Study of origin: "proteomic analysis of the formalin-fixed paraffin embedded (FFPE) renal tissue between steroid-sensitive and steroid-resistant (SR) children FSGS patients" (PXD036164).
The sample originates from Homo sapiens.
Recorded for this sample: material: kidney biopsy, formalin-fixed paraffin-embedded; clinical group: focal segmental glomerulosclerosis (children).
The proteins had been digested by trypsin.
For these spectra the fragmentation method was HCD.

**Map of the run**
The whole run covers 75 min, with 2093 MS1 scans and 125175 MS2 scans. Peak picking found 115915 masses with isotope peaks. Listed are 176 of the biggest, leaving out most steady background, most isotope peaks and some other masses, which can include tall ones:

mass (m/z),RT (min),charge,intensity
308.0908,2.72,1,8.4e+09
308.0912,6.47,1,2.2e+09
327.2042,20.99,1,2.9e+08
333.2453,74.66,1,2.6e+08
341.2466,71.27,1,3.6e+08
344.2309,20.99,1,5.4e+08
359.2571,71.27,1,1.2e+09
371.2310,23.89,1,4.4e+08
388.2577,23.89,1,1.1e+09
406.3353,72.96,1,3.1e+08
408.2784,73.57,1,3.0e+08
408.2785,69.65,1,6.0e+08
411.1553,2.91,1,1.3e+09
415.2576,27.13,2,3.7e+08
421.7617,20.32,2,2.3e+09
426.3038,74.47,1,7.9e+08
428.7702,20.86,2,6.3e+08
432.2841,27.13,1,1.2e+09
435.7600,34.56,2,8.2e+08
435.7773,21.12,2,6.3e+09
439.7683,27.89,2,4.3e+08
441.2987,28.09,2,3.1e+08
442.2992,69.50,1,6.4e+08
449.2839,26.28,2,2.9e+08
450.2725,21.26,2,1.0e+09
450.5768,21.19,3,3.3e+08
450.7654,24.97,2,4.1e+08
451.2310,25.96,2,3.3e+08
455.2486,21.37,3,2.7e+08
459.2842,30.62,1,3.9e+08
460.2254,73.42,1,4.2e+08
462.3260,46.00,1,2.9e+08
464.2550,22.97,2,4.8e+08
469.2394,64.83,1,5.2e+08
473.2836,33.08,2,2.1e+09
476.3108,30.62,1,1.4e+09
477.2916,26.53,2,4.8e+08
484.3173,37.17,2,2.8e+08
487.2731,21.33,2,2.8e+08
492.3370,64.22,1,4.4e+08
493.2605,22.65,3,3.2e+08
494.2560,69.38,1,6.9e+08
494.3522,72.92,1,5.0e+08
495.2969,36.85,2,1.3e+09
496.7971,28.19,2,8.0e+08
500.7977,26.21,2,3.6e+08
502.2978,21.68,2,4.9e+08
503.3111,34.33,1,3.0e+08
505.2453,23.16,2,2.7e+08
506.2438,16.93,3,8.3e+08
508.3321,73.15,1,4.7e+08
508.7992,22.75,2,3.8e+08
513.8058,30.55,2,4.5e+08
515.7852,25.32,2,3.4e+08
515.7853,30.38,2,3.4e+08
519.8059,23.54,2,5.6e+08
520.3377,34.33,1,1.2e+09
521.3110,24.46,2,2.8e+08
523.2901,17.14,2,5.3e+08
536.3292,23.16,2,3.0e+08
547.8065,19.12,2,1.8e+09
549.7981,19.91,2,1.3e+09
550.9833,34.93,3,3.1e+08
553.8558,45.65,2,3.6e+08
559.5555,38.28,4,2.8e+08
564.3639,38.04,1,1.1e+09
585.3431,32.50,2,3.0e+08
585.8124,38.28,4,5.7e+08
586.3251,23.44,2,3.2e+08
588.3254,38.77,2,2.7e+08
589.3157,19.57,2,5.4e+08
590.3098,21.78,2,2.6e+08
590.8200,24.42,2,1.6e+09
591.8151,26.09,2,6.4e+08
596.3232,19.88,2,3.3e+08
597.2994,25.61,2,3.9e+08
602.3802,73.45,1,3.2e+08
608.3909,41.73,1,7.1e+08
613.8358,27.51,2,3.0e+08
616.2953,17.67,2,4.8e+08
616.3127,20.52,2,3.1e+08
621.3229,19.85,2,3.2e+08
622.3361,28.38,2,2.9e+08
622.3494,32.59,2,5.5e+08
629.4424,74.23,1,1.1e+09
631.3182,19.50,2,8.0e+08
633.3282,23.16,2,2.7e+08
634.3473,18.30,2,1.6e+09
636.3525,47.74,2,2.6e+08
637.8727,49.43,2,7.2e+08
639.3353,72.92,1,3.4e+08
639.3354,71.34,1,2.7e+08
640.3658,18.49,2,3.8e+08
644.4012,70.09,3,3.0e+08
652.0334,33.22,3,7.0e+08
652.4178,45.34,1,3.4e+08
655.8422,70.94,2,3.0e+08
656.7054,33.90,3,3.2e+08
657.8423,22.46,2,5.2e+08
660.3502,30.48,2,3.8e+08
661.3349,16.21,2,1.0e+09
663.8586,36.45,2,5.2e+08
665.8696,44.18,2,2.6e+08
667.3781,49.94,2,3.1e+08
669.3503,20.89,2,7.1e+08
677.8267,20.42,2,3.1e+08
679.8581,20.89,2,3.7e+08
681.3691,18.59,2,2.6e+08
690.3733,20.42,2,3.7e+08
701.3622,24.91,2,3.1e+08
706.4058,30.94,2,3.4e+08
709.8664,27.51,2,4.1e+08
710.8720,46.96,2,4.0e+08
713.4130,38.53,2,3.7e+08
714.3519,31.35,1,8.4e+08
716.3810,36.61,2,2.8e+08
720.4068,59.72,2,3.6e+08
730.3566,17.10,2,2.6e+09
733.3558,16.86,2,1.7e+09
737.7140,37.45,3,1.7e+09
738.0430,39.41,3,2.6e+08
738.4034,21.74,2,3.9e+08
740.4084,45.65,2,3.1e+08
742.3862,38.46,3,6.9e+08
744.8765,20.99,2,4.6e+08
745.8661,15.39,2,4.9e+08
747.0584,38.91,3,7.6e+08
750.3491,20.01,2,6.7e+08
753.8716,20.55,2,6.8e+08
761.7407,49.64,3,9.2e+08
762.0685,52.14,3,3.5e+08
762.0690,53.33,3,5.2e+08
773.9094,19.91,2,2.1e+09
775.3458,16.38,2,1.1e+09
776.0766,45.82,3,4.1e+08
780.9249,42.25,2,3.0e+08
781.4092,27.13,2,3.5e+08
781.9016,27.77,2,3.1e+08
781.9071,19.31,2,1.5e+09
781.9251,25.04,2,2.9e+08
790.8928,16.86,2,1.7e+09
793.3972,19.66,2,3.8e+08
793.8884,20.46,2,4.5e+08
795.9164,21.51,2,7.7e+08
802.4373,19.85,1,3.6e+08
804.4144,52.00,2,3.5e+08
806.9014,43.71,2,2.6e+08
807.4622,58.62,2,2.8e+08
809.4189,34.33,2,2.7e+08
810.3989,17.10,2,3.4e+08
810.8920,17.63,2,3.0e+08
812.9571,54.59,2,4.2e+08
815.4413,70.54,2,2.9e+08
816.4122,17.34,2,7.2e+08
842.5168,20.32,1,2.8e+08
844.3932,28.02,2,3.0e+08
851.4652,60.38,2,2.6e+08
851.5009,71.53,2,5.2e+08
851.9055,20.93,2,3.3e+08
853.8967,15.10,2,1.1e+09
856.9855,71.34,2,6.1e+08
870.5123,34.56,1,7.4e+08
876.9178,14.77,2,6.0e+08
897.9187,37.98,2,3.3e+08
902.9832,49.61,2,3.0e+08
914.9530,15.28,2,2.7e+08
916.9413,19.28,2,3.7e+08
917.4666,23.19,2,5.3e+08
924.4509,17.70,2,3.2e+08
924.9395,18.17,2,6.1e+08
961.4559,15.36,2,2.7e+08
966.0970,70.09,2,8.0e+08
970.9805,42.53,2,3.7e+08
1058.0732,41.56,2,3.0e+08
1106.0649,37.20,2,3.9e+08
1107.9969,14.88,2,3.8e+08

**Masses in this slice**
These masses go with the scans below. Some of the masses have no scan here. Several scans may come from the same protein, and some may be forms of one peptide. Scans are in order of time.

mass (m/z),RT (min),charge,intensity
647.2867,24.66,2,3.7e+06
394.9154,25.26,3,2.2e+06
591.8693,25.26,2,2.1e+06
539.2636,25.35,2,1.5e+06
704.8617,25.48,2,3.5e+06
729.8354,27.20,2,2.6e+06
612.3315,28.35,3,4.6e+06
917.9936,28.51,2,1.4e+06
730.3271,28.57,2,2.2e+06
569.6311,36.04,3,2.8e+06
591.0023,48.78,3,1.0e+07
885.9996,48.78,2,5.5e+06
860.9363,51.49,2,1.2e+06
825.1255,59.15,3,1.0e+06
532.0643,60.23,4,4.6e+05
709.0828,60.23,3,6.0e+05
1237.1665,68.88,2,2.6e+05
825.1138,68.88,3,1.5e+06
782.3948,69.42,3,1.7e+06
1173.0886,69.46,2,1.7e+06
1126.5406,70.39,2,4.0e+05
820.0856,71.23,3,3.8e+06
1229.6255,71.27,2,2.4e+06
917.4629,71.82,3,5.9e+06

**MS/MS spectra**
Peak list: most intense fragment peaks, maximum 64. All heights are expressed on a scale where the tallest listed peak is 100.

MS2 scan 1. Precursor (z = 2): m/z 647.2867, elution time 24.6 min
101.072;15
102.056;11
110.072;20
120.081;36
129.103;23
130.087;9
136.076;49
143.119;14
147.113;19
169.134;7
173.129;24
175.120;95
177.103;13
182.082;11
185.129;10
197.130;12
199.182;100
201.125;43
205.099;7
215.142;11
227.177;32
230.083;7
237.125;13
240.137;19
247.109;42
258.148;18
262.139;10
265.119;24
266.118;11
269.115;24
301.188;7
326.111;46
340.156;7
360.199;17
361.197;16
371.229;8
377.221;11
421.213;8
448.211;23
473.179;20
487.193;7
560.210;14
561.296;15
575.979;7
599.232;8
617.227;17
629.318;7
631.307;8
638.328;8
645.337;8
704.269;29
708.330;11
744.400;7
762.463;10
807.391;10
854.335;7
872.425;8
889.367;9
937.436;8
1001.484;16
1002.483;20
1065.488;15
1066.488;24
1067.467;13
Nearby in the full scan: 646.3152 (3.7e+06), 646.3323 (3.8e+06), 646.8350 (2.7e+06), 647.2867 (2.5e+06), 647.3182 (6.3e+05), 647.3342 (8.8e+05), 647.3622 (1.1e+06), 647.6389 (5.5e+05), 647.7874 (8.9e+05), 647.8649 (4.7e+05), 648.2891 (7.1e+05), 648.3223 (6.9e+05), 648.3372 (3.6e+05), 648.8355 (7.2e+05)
Annotation:
175.120,y1
326.111,y2
473.179,y3
560.210,y4
617.227,y5
704.269,y6
201.125,b2
258.148,b3
599.232,y5-H2O
240.137,b3-H2O
173.129,a2
101.072,Imm-Q
120.081,Imm-F
Plausible peptides:
1) LSGFGQSGSFC(triox)R, high
Source protein: Alpha-methylacyl-CoA racemase (AMACR, Q9UHK6)

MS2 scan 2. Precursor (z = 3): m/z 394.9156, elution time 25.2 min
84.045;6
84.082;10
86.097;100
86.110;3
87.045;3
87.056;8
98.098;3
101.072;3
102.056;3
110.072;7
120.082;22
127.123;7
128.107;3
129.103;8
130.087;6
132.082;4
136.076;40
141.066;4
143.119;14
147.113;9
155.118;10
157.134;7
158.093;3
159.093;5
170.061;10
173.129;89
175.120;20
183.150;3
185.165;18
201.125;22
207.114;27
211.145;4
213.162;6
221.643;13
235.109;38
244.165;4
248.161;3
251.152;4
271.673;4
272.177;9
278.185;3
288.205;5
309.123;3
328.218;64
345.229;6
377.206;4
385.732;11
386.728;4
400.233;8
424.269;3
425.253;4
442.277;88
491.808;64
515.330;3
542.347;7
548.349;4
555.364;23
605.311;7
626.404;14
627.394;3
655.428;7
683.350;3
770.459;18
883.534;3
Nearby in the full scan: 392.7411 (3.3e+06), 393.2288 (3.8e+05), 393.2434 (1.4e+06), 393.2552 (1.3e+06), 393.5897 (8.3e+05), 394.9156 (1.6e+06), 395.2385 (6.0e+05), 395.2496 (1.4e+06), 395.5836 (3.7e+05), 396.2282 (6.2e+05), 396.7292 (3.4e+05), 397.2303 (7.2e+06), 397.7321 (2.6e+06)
Annotation:
175.120,y1
272.177,y2
400.233,y3
542.347,y4
271.673,y4++
655.428,y5
328.218,y5++
770.459,y6
385.732,y6++
883.534,y7
442.277,y7++
491.808,y8++
548.349,y9++
201.125,b2
158.093,y1-NH3
173.129,a2
185.165,internal-LV-CO
213.162,internal-LV
84.045,Imm-Q-NH3
86.097,Imm-L/I
101.072,Imm-Q
Plausible peptides:
1) SLVLDLK(me)QPR, high
Source protein: Alpha-methylacyl-CoA racemase (AMACR, Q9UHK6)

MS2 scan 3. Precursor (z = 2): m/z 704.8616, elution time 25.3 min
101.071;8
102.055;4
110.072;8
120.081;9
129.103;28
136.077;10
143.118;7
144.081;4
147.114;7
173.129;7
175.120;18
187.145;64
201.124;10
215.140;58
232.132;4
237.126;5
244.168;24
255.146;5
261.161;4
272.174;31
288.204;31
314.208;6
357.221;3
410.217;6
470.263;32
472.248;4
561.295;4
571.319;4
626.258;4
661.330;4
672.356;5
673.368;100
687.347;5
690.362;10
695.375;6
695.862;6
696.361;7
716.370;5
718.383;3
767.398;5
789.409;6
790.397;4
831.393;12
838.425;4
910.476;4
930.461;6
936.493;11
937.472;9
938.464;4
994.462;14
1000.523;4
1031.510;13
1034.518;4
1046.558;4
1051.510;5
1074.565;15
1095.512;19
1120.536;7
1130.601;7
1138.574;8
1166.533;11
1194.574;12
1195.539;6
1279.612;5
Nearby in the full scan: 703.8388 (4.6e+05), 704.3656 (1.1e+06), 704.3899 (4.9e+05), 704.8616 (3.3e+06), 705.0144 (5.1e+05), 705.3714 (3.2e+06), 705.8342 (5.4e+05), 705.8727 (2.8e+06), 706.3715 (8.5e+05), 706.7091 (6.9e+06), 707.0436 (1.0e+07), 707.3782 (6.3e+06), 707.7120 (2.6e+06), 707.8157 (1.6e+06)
Annotation:
147.114,y1
244.168,y2
470.263,y4
716.370,y6
831.393,y7
994.462,y8
1095.512,y9
1194.574,y10
215.140,b2
314.208,b3
129.103,y1-H2O
767.398,y7-CH4SO
930.461,y8-CH4SO
1031.510,y9-CH4SO
187.145,a2
695.862,prec-H2O++
102.055,Imm-E
136.077,Imm-Y
696.361,prec-H2O++ isotope
Plausible peptides:
1) TLVTYDM(ox)VPEPK, very high
Source protein: Cytochrome c oxidase subunit 5A, mitochondrial (COX5A, P20674)

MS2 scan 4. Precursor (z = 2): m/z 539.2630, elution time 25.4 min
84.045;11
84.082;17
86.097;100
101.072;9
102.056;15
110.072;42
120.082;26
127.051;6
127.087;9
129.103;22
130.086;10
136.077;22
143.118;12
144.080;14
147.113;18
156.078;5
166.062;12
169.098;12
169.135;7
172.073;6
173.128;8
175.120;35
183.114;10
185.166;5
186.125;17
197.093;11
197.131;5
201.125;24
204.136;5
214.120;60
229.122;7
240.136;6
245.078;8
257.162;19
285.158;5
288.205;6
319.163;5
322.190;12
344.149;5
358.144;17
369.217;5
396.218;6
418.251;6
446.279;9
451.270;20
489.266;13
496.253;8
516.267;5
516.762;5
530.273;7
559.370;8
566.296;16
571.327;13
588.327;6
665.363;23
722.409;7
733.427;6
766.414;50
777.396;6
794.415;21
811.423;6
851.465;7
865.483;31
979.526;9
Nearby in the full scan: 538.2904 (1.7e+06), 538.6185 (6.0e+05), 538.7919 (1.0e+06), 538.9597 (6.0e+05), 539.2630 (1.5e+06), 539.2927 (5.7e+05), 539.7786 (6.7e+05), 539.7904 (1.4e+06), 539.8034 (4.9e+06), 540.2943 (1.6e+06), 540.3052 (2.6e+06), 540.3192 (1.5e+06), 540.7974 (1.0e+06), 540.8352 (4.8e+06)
Annotation:
175.120,y1
322.190,y2
811.423,y6
166.062,b1
84.045,Imm-E-H2O
102.056,Imm-E
110.072,Imm-H
120.082,Imm-F
Plausible peptides:
1) (fo)-HTNFVEFR, very low
2) PATQC(cam)ISDGK at M+1, very low
Different peptides fit this precursor.
Source protein: AP-2 complex subunit sigma (AP2S1, P53680), if the peptide is right

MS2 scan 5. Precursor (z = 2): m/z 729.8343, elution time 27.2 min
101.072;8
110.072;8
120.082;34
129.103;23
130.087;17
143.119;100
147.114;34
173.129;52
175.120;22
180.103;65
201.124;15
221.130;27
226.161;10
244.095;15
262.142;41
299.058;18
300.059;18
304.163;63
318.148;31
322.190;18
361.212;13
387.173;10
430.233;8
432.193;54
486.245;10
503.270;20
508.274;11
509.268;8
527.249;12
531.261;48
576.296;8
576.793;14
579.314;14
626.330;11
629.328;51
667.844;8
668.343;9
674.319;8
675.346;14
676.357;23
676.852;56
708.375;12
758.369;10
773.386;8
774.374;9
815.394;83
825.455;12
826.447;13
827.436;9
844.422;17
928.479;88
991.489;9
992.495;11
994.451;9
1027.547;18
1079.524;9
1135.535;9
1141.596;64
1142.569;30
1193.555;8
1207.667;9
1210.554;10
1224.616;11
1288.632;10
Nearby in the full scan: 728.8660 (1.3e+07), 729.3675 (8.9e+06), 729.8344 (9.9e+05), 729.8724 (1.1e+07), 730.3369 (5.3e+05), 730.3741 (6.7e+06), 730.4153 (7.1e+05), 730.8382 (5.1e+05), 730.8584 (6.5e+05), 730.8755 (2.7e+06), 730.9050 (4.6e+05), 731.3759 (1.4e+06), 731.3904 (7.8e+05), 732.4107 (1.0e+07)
Annotation:
175.120,y1
322.190,y2
708.375,y6
1210.554,y11
221.130,a2
120.082,Imm-F
Plausible peptides:
1) TFDTNGDGTIDFR, high
Source protein: Hippocalcin-like protein 1 (HPCAL1, P37235)

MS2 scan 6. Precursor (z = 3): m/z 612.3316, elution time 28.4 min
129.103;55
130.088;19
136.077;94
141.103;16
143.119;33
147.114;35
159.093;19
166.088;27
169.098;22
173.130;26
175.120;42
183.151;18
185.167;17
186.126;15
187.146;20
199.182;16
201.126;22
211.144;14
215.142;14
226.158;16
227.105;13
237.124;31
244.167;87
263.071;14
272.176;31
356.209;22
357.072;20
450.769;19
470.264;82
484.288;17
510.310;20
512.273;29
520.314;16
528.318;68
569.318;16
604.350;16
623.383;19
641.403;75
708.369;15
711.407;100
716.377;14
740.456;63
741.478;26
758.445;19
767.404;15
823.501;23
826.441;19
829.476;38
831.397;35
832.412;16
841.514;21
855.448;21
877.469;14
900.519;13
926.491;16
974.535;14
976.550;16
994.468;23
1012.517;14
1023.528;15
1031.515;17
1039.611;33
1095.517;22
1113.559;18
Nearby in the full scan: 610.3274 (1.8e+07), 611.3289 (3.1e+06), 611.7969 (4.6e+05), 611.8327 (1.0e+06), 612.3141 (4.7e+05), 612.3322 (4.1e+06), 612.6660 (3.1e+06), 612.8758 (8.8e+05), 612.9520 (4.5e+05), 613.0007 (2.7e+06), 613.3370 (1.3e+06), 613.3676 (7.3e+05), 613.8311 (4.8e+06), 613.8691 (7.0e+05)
Relative to scan 3, the neutral mass is about 426.26 Da heavier. The peaks in common include that scan's y1, y2, y4, y7, y8 and y9. Shifted by that mass: scan 3's b2 to 641.403 (b6 here).
Annotation:
147.114,y1
244.167,y2
470.264,y4
831.397,y7
994.468,y8
1095.517,y9
528.318,b5
641.403,b6
841.514,b8
129.103,y1-H2O
130.088,y1-NH3
226.158,y2-H2O
1031.515,y9-CH4SO
510.310,b5-H2O
136.077,Imm-Y
Plausible peptides:
1) K(me)GINTLVTYDM(ox)VPEPK, high
Source protein: Cytochrome c oxidase subunit 5A, mitochondrial (COX5A, P20674)

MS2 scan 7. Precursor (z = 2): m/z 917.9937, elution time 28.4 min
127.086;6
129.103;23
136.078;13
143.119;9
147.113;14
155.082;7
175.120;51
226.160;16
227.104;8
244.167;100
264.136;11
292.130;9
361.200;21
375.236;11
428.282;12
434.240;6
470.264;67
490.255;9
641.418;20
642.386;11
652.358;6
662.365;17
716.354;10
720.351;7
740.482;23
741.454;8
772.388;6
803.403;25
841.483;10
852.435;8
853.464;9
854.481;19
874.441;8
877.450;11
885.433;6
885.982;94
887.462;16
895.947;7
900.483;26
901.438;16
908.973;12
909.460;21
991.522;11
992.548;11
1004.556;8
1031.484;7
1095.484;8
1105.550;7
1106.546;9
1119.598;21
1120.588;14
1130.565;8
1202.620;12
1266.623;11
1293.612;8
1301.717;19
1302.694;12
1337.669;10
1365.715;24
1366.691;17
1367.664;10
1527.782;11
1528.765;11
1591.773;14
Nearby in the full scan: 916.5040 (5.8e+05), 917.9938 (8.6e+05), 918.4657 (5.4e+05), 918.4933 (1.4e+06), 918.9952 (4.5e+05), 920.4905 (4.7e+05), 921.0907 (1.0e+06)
Annotation:
147.113,y1
244.167,y2
470.264,y4
716.354,y6
1095.484,y9
1004.556,b9
1119.598,b10
1266.623,b11
1365.715,b12
1591.773,b14
129.103,y1-H2O
652.358,y6-CH4SO
1130.565,y10-CH4SO
885.982,prec-CH4SO++
908.973,prec-H2O++
909.460,prec-NH3++
136.078,Imm-Y
Plausible peptides:
1) K(me)GINTLVTYDM(ox)VPEPK, very low
Source protein: Cytochrome c oxidase subunit 5A, mitochondrial (COX5A, P20674), if the peptide is right

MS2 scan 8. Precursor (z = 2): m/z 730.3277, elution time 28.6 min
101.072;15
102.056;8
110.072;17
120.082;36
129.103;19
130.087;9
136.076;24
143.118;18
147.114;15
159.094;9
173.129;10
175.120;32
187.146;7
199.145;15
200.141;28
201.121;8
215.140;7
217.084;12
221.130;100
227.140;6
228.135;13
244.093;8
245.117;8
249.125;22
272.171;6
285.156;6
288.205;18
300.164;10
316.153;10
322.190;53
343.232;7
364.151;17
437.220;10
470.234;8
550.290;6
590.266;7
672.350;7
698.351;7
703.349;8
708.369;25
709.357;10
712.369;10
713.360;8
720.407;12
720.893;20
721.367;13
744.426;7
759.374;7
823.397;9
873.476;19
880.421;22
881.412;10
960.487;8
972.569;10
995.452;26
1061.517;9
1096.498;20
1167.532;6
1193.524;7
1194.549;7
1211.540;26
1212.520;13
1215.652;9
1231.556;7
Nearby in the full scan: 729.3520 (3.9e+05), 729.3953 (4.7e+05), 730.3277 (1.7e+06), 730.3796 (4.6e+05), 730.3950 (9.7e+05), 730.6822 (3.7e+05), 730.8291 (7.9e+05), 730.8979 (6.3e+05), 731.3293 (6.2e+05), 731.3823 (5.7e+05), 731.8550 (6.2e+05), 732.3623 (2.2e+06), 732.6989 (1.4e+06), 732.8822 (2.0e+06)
Relative to scan 5, the neutral mass is about 0.99 Da heavier. Recurring here: scan 5's y1, y2 and y6. Shifted by that mass: scan 5's y11 to 1211.540.
Annotation:
175.120,y1
322.190,y2
437.220,y3
708.369,y6
823.397,y7
880.421,y8
995.452,y9
1096.498,y10
1211.540,y11
249.125,b2
364.151,b3
1193.524,y11-H2O
221.130,a2
187.146,internal-TI-CO
215.140,internal-TI
217.084,internal-DT
120.082,Imm-F
Plausible peptides:
1) TFDTN(deam)GDGTIDFR, very high
Source protein: Hippocalcin-like protein 1 (HPCAL1, P37235)

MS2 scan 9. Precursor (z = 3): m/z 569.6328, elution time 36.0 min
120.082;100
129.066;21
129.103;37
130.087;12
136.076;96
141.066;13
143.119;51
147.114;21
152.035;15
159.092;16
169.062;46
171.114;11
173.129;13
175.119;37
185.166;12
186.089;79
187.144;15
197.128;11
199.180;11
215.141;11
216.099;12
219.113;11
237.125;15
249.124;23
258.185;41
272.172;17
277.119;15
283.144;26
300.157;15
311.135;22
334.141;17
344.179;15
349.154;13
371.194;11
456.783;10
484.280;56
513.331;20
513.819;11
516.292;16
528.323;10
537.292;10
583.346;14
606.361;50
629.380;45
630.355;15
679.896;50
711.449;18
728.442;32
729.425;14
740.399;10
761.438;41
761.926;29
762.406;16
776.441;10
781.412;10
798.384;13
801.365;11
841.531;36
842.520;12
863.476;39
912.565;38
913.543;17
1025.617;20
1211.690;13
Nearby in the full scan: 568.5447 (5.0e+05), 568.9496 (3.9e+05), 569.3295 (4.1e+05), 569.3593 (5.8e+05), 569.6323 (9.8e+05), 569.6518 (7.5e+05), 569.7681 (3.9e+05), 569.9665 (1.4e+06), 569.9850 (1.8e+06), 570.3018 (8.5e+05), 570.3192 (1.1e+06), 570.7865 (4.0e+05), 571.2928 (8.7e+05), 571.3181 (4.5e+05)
Annotation: -
Plausible peptides: none found

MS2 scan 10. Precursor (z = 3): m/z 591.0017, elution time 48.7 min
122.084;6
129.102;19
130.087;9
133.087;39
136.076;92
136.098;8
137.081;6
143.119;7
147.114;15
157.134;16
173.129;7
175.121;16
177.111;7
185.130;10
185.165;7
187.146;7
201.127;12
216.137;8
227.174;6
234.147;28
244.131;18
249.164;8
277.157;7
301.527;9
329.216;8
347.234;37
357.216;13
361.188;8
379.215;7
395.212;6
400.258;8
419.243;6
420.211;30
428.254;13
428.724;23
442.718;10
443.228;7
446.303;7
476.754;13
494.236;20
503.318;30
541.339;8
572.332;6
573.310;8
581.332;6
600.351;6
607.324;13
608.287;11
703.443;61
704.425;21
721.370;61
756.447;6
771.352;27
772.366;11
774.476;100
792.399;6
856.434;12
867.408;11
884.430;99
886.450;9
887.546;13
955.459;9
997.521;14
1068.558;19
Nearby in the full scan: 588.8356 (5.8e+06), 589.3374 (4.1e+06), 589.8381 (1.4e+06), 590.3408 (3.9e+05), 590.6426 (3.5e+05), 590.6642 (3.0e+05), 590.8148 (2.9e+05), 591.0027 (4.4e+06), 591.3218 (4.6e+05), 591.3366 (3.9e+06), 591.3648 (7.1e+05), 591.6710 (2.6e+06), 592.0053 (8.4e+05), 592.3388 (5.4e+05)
Annotation:
147.114,y1
234.147,y2
347.234,y3
446.303,y4
503.318,y5
703.443,y7
774.476,y8
887.546,y9
185.130,b2
379.215,b4
494.236,b5
607.324,b6
721.370,b7
361.188,b7++
884.430,b8
442.718,b8++
997.521,b9
1068.558,b10
129.102,y1-H2O
130.087,y1-NH3
216.137,y2-H2O
329.216,y3-H2O
572.332,y6-H2O
867.408,b8-NH3
157.134,a2
856.434,a8
173.129,internal-LS-CO
201.127,internal-LS
244.131,internal-SGV
249.164,internal-YL-CO
277.157,internal-YL
357.216,internal-LSGV
136.076,Imm-Y
137.081,Imm-Y isotope
Plausible peptides:
1) LAGHDINYLALSGVLSK, very high
Source protein: Alpha-methylacyl-CoA racemase (AMACR, Q9UHK6)

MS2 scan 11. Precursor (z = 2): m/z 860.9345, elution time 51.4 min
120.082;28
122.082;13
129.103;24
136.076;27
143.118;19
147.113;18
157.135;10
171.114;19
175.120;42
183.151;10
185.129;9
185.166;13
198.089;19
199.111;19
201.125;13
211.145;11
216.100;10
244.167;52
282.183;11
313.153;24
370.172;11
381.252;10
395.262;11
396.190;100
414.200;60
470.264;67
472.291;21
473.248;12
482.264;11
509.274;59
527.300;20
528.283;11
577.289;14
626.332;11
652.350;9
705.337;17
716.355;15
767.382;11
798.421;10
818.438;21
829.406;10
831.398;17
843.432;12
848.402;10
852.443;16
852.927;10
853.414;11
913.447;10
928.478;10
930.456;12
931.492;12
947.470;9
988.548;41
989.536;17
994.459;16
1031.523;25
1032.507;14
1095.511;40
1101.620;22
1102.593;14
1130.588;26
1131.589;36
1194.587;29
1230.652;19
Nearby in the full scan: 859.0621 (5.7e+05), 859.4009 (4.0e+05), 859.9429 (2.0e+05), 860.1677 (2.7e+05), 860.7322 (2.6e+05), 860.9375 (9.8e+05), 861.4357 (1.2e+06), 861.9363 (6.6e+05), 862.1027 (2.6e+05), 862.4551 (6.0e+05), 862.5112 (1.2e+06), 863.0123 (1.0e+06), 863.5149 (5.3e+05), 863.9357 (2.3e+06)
Against scan 3, this peptide measures about 312.15 Da heavier. Shared peaks include scan 3's y1, y2, y4, y7, y8, y9 and y10.
Annotation:
147.113,y1
244.167,y2
470.264,y4
831.398,y7
994.459,y8
1095.511,y9
1194.587,y10
199.111,b2
313.153,b3
414.200,b4
129.103,y1-H2O
1130.588,y10-CH4SO
396.190,b4-H2O
509.274,b5-H2O
171.114,a2
198.089,internal-NT-H2O
201.125,internal-VT
216.100,internal-NT
136.076,Imm-Y
1131.589,y10-CH4SO isotope
Plausible peptides:
1) (fo)-GINTLVTYDM(ox)VPEPK, high
Source protein: Cytochrome c oxidase subunit 5A, mitochondrial (COX5A, P20674)

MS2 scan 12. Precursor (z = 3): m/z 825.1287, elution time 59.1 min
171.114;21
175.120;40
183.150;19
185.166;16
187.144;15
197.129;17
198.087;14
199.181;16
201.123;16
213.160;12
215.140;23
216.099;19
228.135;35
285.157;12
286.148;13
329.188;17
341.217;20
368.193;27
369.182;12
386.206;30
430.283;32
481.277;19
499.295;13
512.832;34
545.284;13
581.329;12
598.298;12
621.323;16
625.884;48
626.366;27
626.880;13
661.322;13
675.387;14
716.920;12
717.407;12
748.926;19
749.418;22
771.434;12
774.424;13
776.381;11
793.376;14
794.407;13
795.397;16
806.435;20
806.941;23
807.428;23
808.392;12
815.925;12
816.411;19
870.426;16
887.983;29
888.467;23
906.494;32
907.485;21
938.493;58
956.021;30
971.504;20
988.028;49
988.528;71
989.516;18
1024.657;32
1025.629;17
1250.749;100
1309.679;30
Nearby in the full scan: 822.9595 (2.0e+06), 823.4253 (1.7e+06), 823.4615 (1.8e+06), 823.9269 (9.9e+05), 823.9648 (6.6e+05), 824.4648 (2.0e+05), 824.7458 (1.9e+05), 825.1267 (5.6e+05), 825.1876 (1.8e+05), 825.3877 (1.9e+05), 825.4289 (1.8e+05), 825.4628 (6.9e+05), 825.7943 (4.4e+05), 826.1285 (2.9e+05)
Annotation:
175.120,y1
430.283,y4
1024.657,y9
512.832,y9++
1250.749,y11
625.884,y11++
748.926,y13++
806.435,y14++
887.983,y15++
938.493,y16++
988.028,y17++
171.114,b2
285.157,b3
386.206,b4
499.295,b5
368.193,b4-H2O
369.182,b4-NH3
481.277,b5-H2O
581.329,b6-NH3
956.021,b17-H2O++
185.166,internal-LV-CO
187.144,internal-TL-CO
197.129,internal-VP
198.087,internal-NT-H2O
201.123,internal-VT
213.160,internal-LV
215.140,internal-TL
216.099,internal-NT
228.135,internal-IN
806.941,y14++ isotope
988.528,y17++ isotope
Plausible peptides:
1) GINTLVTYDM(ox)VPEPK(me2)IIDAALR, high
Source protein: Cytochrome c oxidase subunit 5A, mitochondrial (COX5A, P20674)

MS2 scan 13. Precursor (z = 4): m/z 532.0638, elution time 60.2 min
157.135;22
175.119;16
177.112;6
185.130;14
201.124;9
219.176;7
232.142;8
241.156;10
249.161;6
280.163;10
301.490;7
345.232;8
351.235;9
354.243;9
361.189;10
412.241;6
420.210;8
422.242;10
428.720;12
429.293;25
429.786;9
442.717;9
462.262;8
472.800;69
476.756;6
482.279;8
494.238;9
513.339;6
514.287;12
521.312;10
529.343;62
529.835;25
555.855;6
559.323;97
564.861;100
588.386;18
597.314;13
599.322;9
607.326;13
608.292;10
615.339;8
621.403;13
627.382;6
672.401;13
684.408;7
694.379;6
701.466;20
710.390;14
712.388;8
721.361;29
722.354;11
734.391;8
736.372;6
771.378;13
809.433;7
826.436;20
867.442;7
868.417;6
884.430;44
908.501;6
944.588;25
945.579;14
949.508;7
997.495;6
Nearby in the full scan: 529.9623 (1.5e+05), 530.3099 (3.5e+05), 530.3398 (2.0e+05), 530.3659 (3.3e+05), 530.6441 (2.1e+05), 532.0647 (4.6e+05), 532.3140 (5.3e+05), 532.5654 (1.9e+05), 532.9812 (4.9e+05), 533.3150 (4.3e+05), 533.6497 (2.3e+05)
Relative to scan 10, this peptide measures about 354.24 Da heavier. Shared peaks include that scan's b2, b5, b6, b7, b7++, b8 and b8++. Shifted by that mass: that scan's y2 to 588.386 (y5 here), y3 to 701.466 (y6 here).
Annotation:
175.119,y1
232.142,y2
588.386,y5
701.466,y6
351.235,y6++
944.588,y9
472.800,y9++
529.343,y10++
564.861,y11++
621.403,y12++
185.130,b2
494.238,b5
607.326,b6
721.361,b7
361.189,b7++
884.430,b8
442.717,b8++
997.495,b9
555.855,y11-H2O++
157.135,a2
201.124,internal-LS
Plausible peptides:
1) LAGHDINYLALSGVLSK(me2)IGR, high
Source protein: Alpha-methylacyl-CoA racemase (AMACR, Q9UHK6)

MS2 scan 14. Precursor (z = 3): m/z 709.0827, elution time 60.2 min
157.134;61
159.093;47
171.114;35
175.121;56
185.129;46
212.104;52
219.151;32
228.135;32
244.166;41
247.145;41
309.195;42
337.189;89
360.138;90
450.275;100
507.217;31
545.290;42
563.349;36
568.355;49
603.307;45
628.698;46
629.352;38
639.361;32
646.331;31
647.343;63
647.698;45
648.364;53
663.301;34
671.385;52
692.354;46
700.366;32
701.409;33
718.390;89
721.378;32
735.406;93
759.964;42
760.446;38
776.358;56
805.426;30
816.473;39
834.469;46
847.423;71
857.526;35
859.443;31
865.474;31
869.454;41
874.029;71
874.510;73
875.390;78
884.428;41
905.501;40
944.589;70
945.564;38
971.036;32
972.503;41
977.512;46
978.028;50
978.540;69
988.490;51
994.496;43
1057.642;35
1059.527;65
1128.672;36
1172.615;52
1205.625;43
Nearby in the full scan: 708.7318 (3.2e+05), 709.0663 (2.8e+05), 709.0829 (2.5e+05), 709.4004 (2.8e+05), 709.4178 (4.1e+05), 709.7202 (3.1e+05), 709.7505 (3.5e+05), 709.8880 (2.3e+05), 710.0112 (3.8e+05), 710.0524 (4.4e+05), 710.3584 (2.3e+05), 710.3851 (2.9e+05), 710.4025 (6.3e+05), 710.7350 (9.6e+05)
Same neutral mass and time as scan 13, whose b2, b7, b8 and y9 are here too. So this is probably the same peptide, although on its own this scan gives no match.
Annotation: -
Plausible peptides: unassigned

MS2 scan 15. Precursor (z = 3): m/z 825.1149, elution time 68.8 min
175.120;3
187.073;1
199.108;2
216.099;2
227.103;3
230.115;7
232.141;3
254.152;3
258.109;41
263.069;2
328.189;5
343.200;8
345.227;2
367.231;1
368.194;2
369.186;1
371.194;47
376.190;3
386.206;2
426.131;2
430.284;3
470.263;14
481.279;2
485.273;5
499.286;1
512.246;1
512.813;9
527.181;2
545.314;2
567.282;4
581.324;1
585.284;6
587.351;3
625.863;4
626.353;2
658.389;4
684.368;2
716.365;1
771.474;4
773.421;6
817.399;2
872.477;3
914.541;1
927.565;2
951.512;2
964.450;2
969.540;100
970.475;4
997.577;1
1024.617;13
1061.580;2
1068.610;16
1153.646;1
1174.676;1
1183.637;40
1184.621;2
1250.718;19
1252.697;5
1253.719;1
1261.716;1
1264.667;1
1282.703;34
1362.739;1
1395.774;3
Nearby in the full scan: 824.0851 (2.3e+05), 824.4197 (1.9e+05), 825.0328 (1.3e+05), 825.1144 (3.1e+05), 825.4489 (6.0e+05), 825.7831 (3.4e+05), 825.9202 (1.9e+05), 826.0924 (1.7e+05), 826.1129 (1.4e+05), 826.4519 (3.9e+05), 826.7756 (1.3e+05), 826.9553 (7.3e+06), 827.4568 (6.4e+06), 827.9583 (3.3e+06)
The same precursor as scan 12, but 10 min later. A modification may sit on another residue here, which would move the fragments between the two sites. The peaks in common include scan 12's b4, b5, y1 and y4.
Annotation:
175.120,y1
430.284,y4
545.314,y5
658.389,y6
771.474,y7
927.565,y8
1024.617,y9
512.813,y9++
1153.646,y10
1250.718,y11
625.863,y11++
386.206,b4
499.286,b5
368.194,b4-H2O
481.279,b5-H2O
581.324,b6-NH3
Plausible peptides:
1) GINTLVTYDM(ox)VPEPK(fo)IIDAALR, high
Source protein: Cytochrome c oxidase subunit 5A, mitochondrial (COX5A, P20674)

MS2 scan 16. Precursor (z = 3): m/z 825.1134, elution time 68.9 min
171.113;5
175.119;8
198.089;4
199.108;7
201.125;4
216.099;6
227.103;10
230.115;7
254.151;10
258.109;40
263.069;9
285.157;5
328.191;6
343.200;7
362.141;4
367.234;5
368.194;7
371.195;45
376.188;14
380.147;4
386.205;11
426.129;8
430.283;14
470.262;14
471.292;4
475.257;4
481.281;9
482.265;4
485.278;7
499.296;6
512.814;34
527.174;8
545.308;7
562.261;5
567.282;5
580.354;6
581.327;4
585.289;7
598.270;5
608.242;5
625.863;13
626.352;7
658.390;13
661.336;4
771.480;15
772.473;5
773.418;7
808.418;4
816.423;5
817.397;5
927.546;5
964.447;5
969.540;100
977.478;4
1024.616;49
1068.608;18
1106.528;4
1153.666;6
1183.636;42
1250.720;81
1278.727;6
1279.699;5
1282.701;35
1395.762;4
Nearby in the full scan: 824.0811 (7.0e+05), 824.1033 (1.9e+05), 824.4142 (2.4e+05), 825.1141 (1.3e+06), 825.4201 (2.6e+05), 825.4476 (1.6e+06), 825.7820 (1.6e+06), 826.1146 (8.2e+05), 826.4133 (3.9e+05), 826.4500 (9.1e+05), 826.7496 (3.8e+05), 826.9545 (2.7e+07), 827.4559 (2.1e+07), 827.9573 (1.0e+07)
The same precursor as scan 15 and at about the same time. The peaks in common include that scan's y5, y6, y7, y9, y9++, y10, y11 and y11++.
Annotation:
175.119,y1
430.283,y4
545.308,y5
658.390,y6
771.480,y7
1024.616,y9
512.814,y9++
1153.666,y10
1250.720,y11
625.863,y11++
171.113,b2
285.157,b3
386.205,b4
499.296,b5
368.194,b4-H2O
481.281,b5-H2O
482.265,b5-NH3
580.354,b6-H2O
581.327,b6-NH3
1106.528,b10-H2O
471.292,a5
258.109,internal-DAA
362.141,internal-DM(ox)V
367.234,internal-PK(fo)I
371.195,internal-IDAA
380.147,internal-TYD
Plausible peptides:
1) GINTLVTYDM(ox)VPEPK(fo)IIDAALR, high
Source protein: Cytochrome c oxidase subunit 5A, mitochondrial (COX5A, P20674)

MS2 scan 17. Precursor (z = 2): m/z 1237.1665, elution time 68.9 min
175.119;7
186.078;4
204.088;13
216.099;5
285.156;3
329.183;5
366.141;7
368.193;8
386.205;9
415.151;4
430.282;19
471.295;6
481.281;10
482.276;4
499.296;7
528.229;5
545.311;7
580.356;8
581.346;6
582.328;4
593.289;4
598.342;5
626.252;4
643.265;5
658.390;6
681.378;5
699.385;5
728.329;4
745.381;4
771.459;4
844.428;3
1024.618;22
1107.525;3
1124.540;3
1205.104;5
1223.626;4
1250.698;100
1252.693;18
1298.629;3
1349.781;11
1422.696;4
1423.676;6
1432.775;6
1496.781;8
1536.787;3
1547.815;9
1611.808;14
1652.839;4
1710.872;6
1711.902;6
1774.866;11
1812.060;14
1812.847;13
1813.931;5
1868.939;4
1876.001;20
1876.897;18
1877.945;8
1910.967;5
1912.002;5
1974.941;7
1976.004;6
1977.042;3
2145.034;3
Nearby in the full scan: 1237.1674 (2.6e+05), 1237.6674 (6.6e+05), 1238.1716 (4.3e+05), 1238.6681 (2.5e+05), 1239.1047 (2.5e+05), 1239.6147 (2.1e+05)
Same neutral mass as scan 16, in a different charge state and at about the same time. The peaks in common include scan 16's b4, b5, y1, y4, y5, y6, y9 and y11.
Annotation:
175.119,y1
430.282,y4
545.311,y5
658.390,y6
771.459,y7
1024.618,y9
1250.698,y11
1349.781,y12
285.156,b3
386.205,b4
499.296,b5
1124.540,b10
368.193,b4-H2O
481.281,b5-H2O
580.356,b6-H2O
1107.525,b10-NH3
1910.967,b17-H2O
1912.002,b17-NH3
471.295,a5
216.099,internal-NT
329.183,internal-INT
Plausible peptides:
1) GINTLVTYDM(ox)VPEPK(fo)IIDAALR, high
Source protein: Cytochrome c oxidase subunit 5A, mitochondrial (COX5A, P20674)

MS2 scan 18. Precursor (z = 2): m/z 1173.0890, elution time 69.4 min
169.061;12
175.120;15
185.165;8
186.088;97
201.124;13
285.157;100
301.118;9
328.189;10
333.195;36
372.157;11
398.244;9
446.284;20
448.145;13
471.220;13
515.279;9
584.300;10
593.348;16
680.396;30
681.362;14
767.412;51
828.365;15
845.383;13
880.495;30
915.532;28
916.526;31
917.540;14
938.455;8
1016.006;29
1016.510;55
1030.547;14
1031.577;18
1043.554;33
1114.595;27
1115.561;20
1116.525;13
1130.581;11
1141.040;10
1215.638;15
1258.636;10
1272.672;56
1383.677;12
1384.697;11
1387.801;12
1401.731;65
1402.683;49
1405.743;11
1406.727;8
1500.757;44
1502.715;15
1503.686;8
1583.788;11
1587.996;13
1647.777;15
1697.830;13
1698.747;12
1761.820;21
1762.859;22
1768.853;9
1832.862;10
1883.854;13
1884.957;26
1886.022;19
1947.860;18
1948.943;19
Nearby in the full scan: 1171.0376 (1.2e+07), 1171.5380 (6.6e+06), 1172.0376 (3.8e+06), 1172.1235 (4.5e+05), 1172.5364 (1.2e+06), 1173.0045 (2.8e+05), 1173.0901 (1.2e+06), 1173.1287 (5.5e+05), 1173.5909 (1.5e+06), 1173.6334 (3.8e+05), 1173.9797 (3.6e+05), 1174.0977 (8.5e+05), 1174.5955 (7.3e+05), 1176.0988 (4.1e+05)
Annotation:
333.195,y2
446.284,y3
593.348,y4
767.412,y6
880.495,y7
1043.554,y8
1114.595,y9
1215.638,y10
1272.672,y11
1401.731,y12
1500.757,y13
1647.777,y14
1761.820,y15
1832.862,y16
186.088,b2
285.157,b3
398.244,b4
584.300,b6
845.383,b8
1383.677,y12-H2O
1384.697,y12-NH3
169.061,b2-NH3
828.365,b8-NH3
201.124,internal-LS
328.189,internal-VID
Plausible peptides:
1) GQVIDANM(ox)VEGTAYLSSFLWK, very high
Source protein: Alpha-methylacyl-CoA racemase (AMACR, Q9UHK6)

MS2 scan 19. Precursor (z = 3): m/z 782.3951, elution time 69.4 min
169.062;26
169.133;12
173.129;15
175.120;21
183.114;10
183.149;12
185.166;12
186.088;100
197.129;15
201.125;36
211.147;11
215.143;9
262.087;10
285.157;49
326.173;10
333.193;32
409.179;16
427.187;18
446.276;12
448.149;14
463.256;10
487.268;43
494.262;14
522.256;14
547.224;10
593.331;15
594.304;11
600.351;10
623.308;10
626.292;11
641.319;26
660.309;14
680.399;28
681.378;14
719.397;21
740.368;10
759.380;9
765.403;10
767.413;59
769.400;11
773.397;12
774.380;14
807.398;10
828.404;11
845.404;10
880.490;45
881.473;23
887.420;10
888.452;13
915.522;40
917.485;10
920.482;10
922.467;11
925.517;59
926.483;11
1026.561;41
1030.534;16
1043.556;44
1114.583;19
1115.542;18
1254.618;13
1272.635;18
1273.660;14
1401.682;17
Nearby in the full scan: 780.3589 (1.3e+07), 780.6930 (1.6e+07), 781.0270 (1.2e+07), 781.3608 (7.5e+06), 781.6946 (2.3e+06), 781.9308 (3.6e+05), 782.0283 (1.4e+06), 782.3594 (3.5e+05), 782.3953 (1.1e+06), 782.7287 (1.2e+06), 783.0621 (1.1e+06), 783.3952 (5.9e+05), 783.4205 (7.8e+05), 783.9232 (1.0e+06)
The same neutral mass as scan 18, at another charge and at about the same time. The peaks in common include that scan's b2, b3, y2, y3, y6, y7, y8 and y9.
Annotation:
333.193,y2
446.276,y3
767.413,y6
880.490,y7
1043.556,y8
1114.583,y9
1401.682,y12
186.088,b2
285.157,b3
169.062,b2-NH3
448.149,internal-DANM(ox)
Plausible peptides:
1) GQVIDANM(ox)VEGTAYLSSFLWK, high
Source protein: Alpha-methylacyl-CoA racemase (AMACR, Q9UHK6)

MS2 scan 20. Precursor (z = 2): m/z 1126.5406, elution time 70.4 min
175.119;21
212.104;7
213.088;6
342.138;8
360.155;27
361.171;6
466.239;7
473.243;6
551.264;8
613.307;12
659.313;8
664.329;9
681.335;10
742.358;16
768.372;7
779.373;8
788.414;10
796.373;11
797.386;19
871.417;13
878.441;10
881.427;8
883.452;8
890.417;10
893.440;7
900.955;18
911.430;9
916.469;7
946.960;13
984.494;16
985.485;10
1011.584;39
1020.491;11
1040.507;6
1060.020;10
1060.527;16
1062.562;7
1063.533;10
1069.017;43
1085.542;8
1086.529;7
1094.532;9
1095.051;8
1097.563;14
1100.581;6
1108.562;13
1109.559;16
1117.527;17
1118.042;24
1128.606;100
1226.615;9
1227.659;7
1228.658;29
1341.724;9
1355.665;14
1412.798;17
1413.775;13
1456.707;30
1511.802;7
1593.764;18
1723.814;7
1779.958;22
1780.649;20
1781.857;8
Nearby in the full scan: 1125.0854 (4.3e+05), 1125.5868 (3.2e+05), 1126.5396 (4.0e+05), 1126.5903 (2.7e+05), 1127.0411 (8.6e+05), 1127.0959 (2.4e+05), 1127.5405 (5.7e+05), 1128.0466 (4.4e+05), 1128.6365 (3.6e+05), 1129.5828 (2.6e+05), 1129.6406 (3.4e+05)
Annotation:
175.119,y1
466.239,y4
613.307,y5
742.358,y6
984.494,y8
1097.563,y9
1226.615,y10
1355.665,y11
1456.707,y12
1593.764,y13
797.386,y13++
890.417,y15++
946.960,y16++
1020.491,y17++
1069.017,y18++
213.088,b2
360.155,b3
473.243,b4
659.313,b6
796.373,b7
881.427,y15-H2O++
1060.020,y18-H2O++
1060.527,y18-NH3++
768.372,a7
1117.527,prec-H2O++
1118.042,prec-NH3++
681.335,internal-PFIGEH
Plausible peptides:
1) DPFIGEHTEEILEEFGFSR, very high
Source protein: Alpha-methylacyl-CoA racemase (AMACR, Q9UHK6)

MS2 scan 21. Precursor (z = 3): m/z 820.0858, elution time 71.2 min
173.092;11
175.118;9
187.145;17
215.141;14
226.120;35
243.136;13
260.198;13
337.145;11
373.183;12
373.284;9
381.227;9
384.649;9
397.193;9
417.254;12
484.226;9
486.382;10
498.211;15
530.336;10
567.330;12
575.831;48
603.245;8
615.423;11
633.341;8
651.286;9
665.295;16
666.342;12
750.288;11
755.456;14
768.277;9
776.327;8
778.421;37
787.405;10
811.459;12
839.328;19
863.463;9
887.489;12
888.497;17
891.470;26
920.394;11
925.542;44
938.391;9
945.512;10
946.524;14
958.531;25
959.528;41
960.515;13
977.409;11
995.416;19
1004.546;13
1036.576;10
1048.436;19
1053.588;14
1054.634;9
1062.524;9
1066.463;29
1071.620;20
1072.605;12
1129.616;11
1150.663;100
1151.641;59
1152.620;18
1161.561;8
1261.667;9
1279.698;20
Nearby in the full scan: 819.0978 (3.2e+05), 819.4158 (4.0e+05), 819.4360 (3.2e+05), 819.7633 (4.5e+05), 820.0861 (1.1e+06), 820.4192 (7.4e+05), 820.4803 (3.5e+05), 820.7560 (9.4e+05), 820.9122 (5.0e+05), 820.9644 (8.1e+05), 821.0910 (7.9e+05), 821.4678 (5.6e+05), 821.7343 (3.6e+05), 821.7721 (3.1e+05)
Annotation:
260.198,y2
373.284,y3
187.145,y3++
925.542,y7
1053.588,y8
1150.663,y9
575.831,y9++
1279.698,y10
173.092,b2
768.277,b7
839.328,b8
938.391,b9
995.416,b10
1066.463,b11
381.227,y6-NH3++
1036.576,y8-NH3
1261.667,y10-H2O
603.245,b6-H2O
750.288,b7-H2O
920.394,b9-H2O
977.409,b10-H2O
1048.436,b11-H2O
215.141,internal-IE-CO
226.120,internal-PQ
243.136,internal-IE
665.295,internal-PQFYE
Plausible peptides:
1) TADGEFM(ox)AVGAIEPQFYELLIK, very high
Source protein: Alpha-methylacyl-CoA racemase (AMACR, Q9UHK6)

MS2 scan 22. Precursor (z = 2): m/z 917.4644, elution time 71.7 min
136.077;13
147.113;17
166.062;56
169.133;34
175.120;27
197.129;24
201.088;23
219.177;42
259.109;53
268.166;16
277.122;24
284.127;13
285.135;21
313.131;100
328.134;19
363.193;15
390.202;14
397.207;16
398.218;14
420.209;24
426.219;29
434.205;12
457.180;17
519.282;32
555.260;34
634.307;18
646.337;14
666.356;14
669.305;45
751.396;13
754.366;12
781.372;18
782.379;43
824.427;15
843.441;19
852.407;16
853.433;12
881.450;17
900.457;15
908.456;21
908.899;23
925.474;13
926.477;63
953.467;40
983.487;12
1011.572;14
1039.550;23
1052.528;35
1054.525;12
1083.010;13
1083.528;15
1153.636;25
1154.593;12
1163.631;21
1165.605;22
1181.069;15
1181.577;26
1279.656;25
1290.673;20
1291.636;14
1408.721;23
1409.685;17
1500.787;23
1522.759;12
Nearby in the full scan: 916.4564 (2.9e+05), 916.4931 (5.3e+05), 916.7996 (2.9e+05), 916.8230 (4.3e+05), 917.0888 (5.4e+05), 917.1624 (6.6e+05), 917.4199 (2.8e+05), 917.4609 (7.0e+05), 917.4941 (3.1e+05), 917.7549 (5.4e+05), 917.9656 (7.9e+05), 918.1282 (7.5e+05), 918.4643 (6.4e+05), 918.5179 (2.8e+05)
Annotation:
147.113,y1
363.193,y3
420.209,y4
519.282,y5
634.307,y6
781.372,y7
852.407,y8
953.467,y9
1052.528,y10
1165.605,y11
1279.656,y12
1408.721,y13
166.062,b1
313.131,b2
426.219,b3
555.260,b4
669.305,b5
782.379,b6
881.450,b7
285.135,a2
398.218,a3
908.456,prec-H2O++
390.202,internal-FLE
Plausible peptides:
1) (fo)-HFLENLVTAFDVGSEK, high
Source protein: Collagen alpha-1(XIV) chain (COL14A1, Q05707)

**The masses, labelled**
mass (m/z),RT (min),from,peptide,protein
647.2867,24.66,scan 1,LSGFGQSGSFC(triox)R,AMACR
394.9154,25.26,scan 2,SLVLDLK(me)QPR,AMACR
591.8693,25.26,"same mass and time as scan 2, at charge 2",SLVLDLK(me)QPR,AMACR
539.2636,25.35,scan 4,(fo)-HTNFVEFR (only a guess),"AP2S1, if the peptide is right"
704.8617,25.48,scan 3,TLVTYDM(ox)VPEPK,COX5A
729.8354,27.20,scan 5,TFDTNGDGTIDFR,HPCAL1
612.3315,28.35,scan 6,K(me)GINTLVTYDM(ox)VPEPK,COX5A
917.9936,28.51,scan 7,K(me)GINTLVTYDM(ox)VPEPK (only a guess),"COX5A, if the peptide is right"
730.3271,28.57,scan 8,TFDTN(deam)GDGTIDFR,HPCAL1
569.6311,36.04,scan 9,unknown,-
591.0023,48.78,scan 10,LAGHDINYLALSGVLSK,AMACR
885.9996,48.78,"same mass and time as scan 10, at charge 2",LAGHDINYLALSGVLSK,AMACR
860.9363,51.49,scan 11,(fo)-GINTLVTYDM(ox)VPEPK,COX5A
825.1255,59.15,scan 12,GINTLVTYDM(ox)VPEPK(me2)IIDAALR,COX5A
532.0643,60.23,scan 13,LAGHDINYLALSGVLSK(me2)IGR,AMACR
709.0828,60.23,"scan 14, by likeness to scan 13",LAGHDINYLALSGVLSK(me2)IGR,AMACR
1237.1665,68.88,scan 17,GINTLVTYDM(ox)VPEPK(fo)IIDAALR,COX5A
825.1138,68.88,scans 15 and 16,GINTLVTYDM(ox)VPEPK(fo)IIDAALR,COX5A
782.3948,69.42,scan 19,GQVIDANM(ox)VEGTAYLSSFLWK,AMACR
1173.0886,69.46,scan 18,GQVIDANM(ox)VEGTAYLSSFLWK,AMACR
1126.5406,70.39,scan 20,DPFIGEHTEEILEEFGFSR,AMACR
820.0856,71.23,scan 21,TADGEFM(ox)AVGAIEPQFYELLIK,AMACR
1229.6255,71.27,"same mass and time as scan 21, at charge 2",TADGEFM(ox)AVGAIEPQFYELLIK,AMACR
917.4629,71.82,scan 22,(fo)-HFLENLVTAFDVGSEK,COL14A1

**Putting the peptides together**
- Scans 1, 2, 10, 13, 18, 19, 20 and 21: 7 peptides of Alpha-methylacyl-CoA racemase (AMACR, Q9UHK6). These scans cover residues 52-61, 107-138, 177-197, 225-246 and 343-361 of its 382 residues.
- Scans 3, 6, 11, 12, 15, 16 and 17: 4 peptides of Cytochrome c oxidase subunit 5A, mitochondrial (COX5A, P20674). These scans cover residues 72-94 of its 150 residues. Scan 7 may belong here too.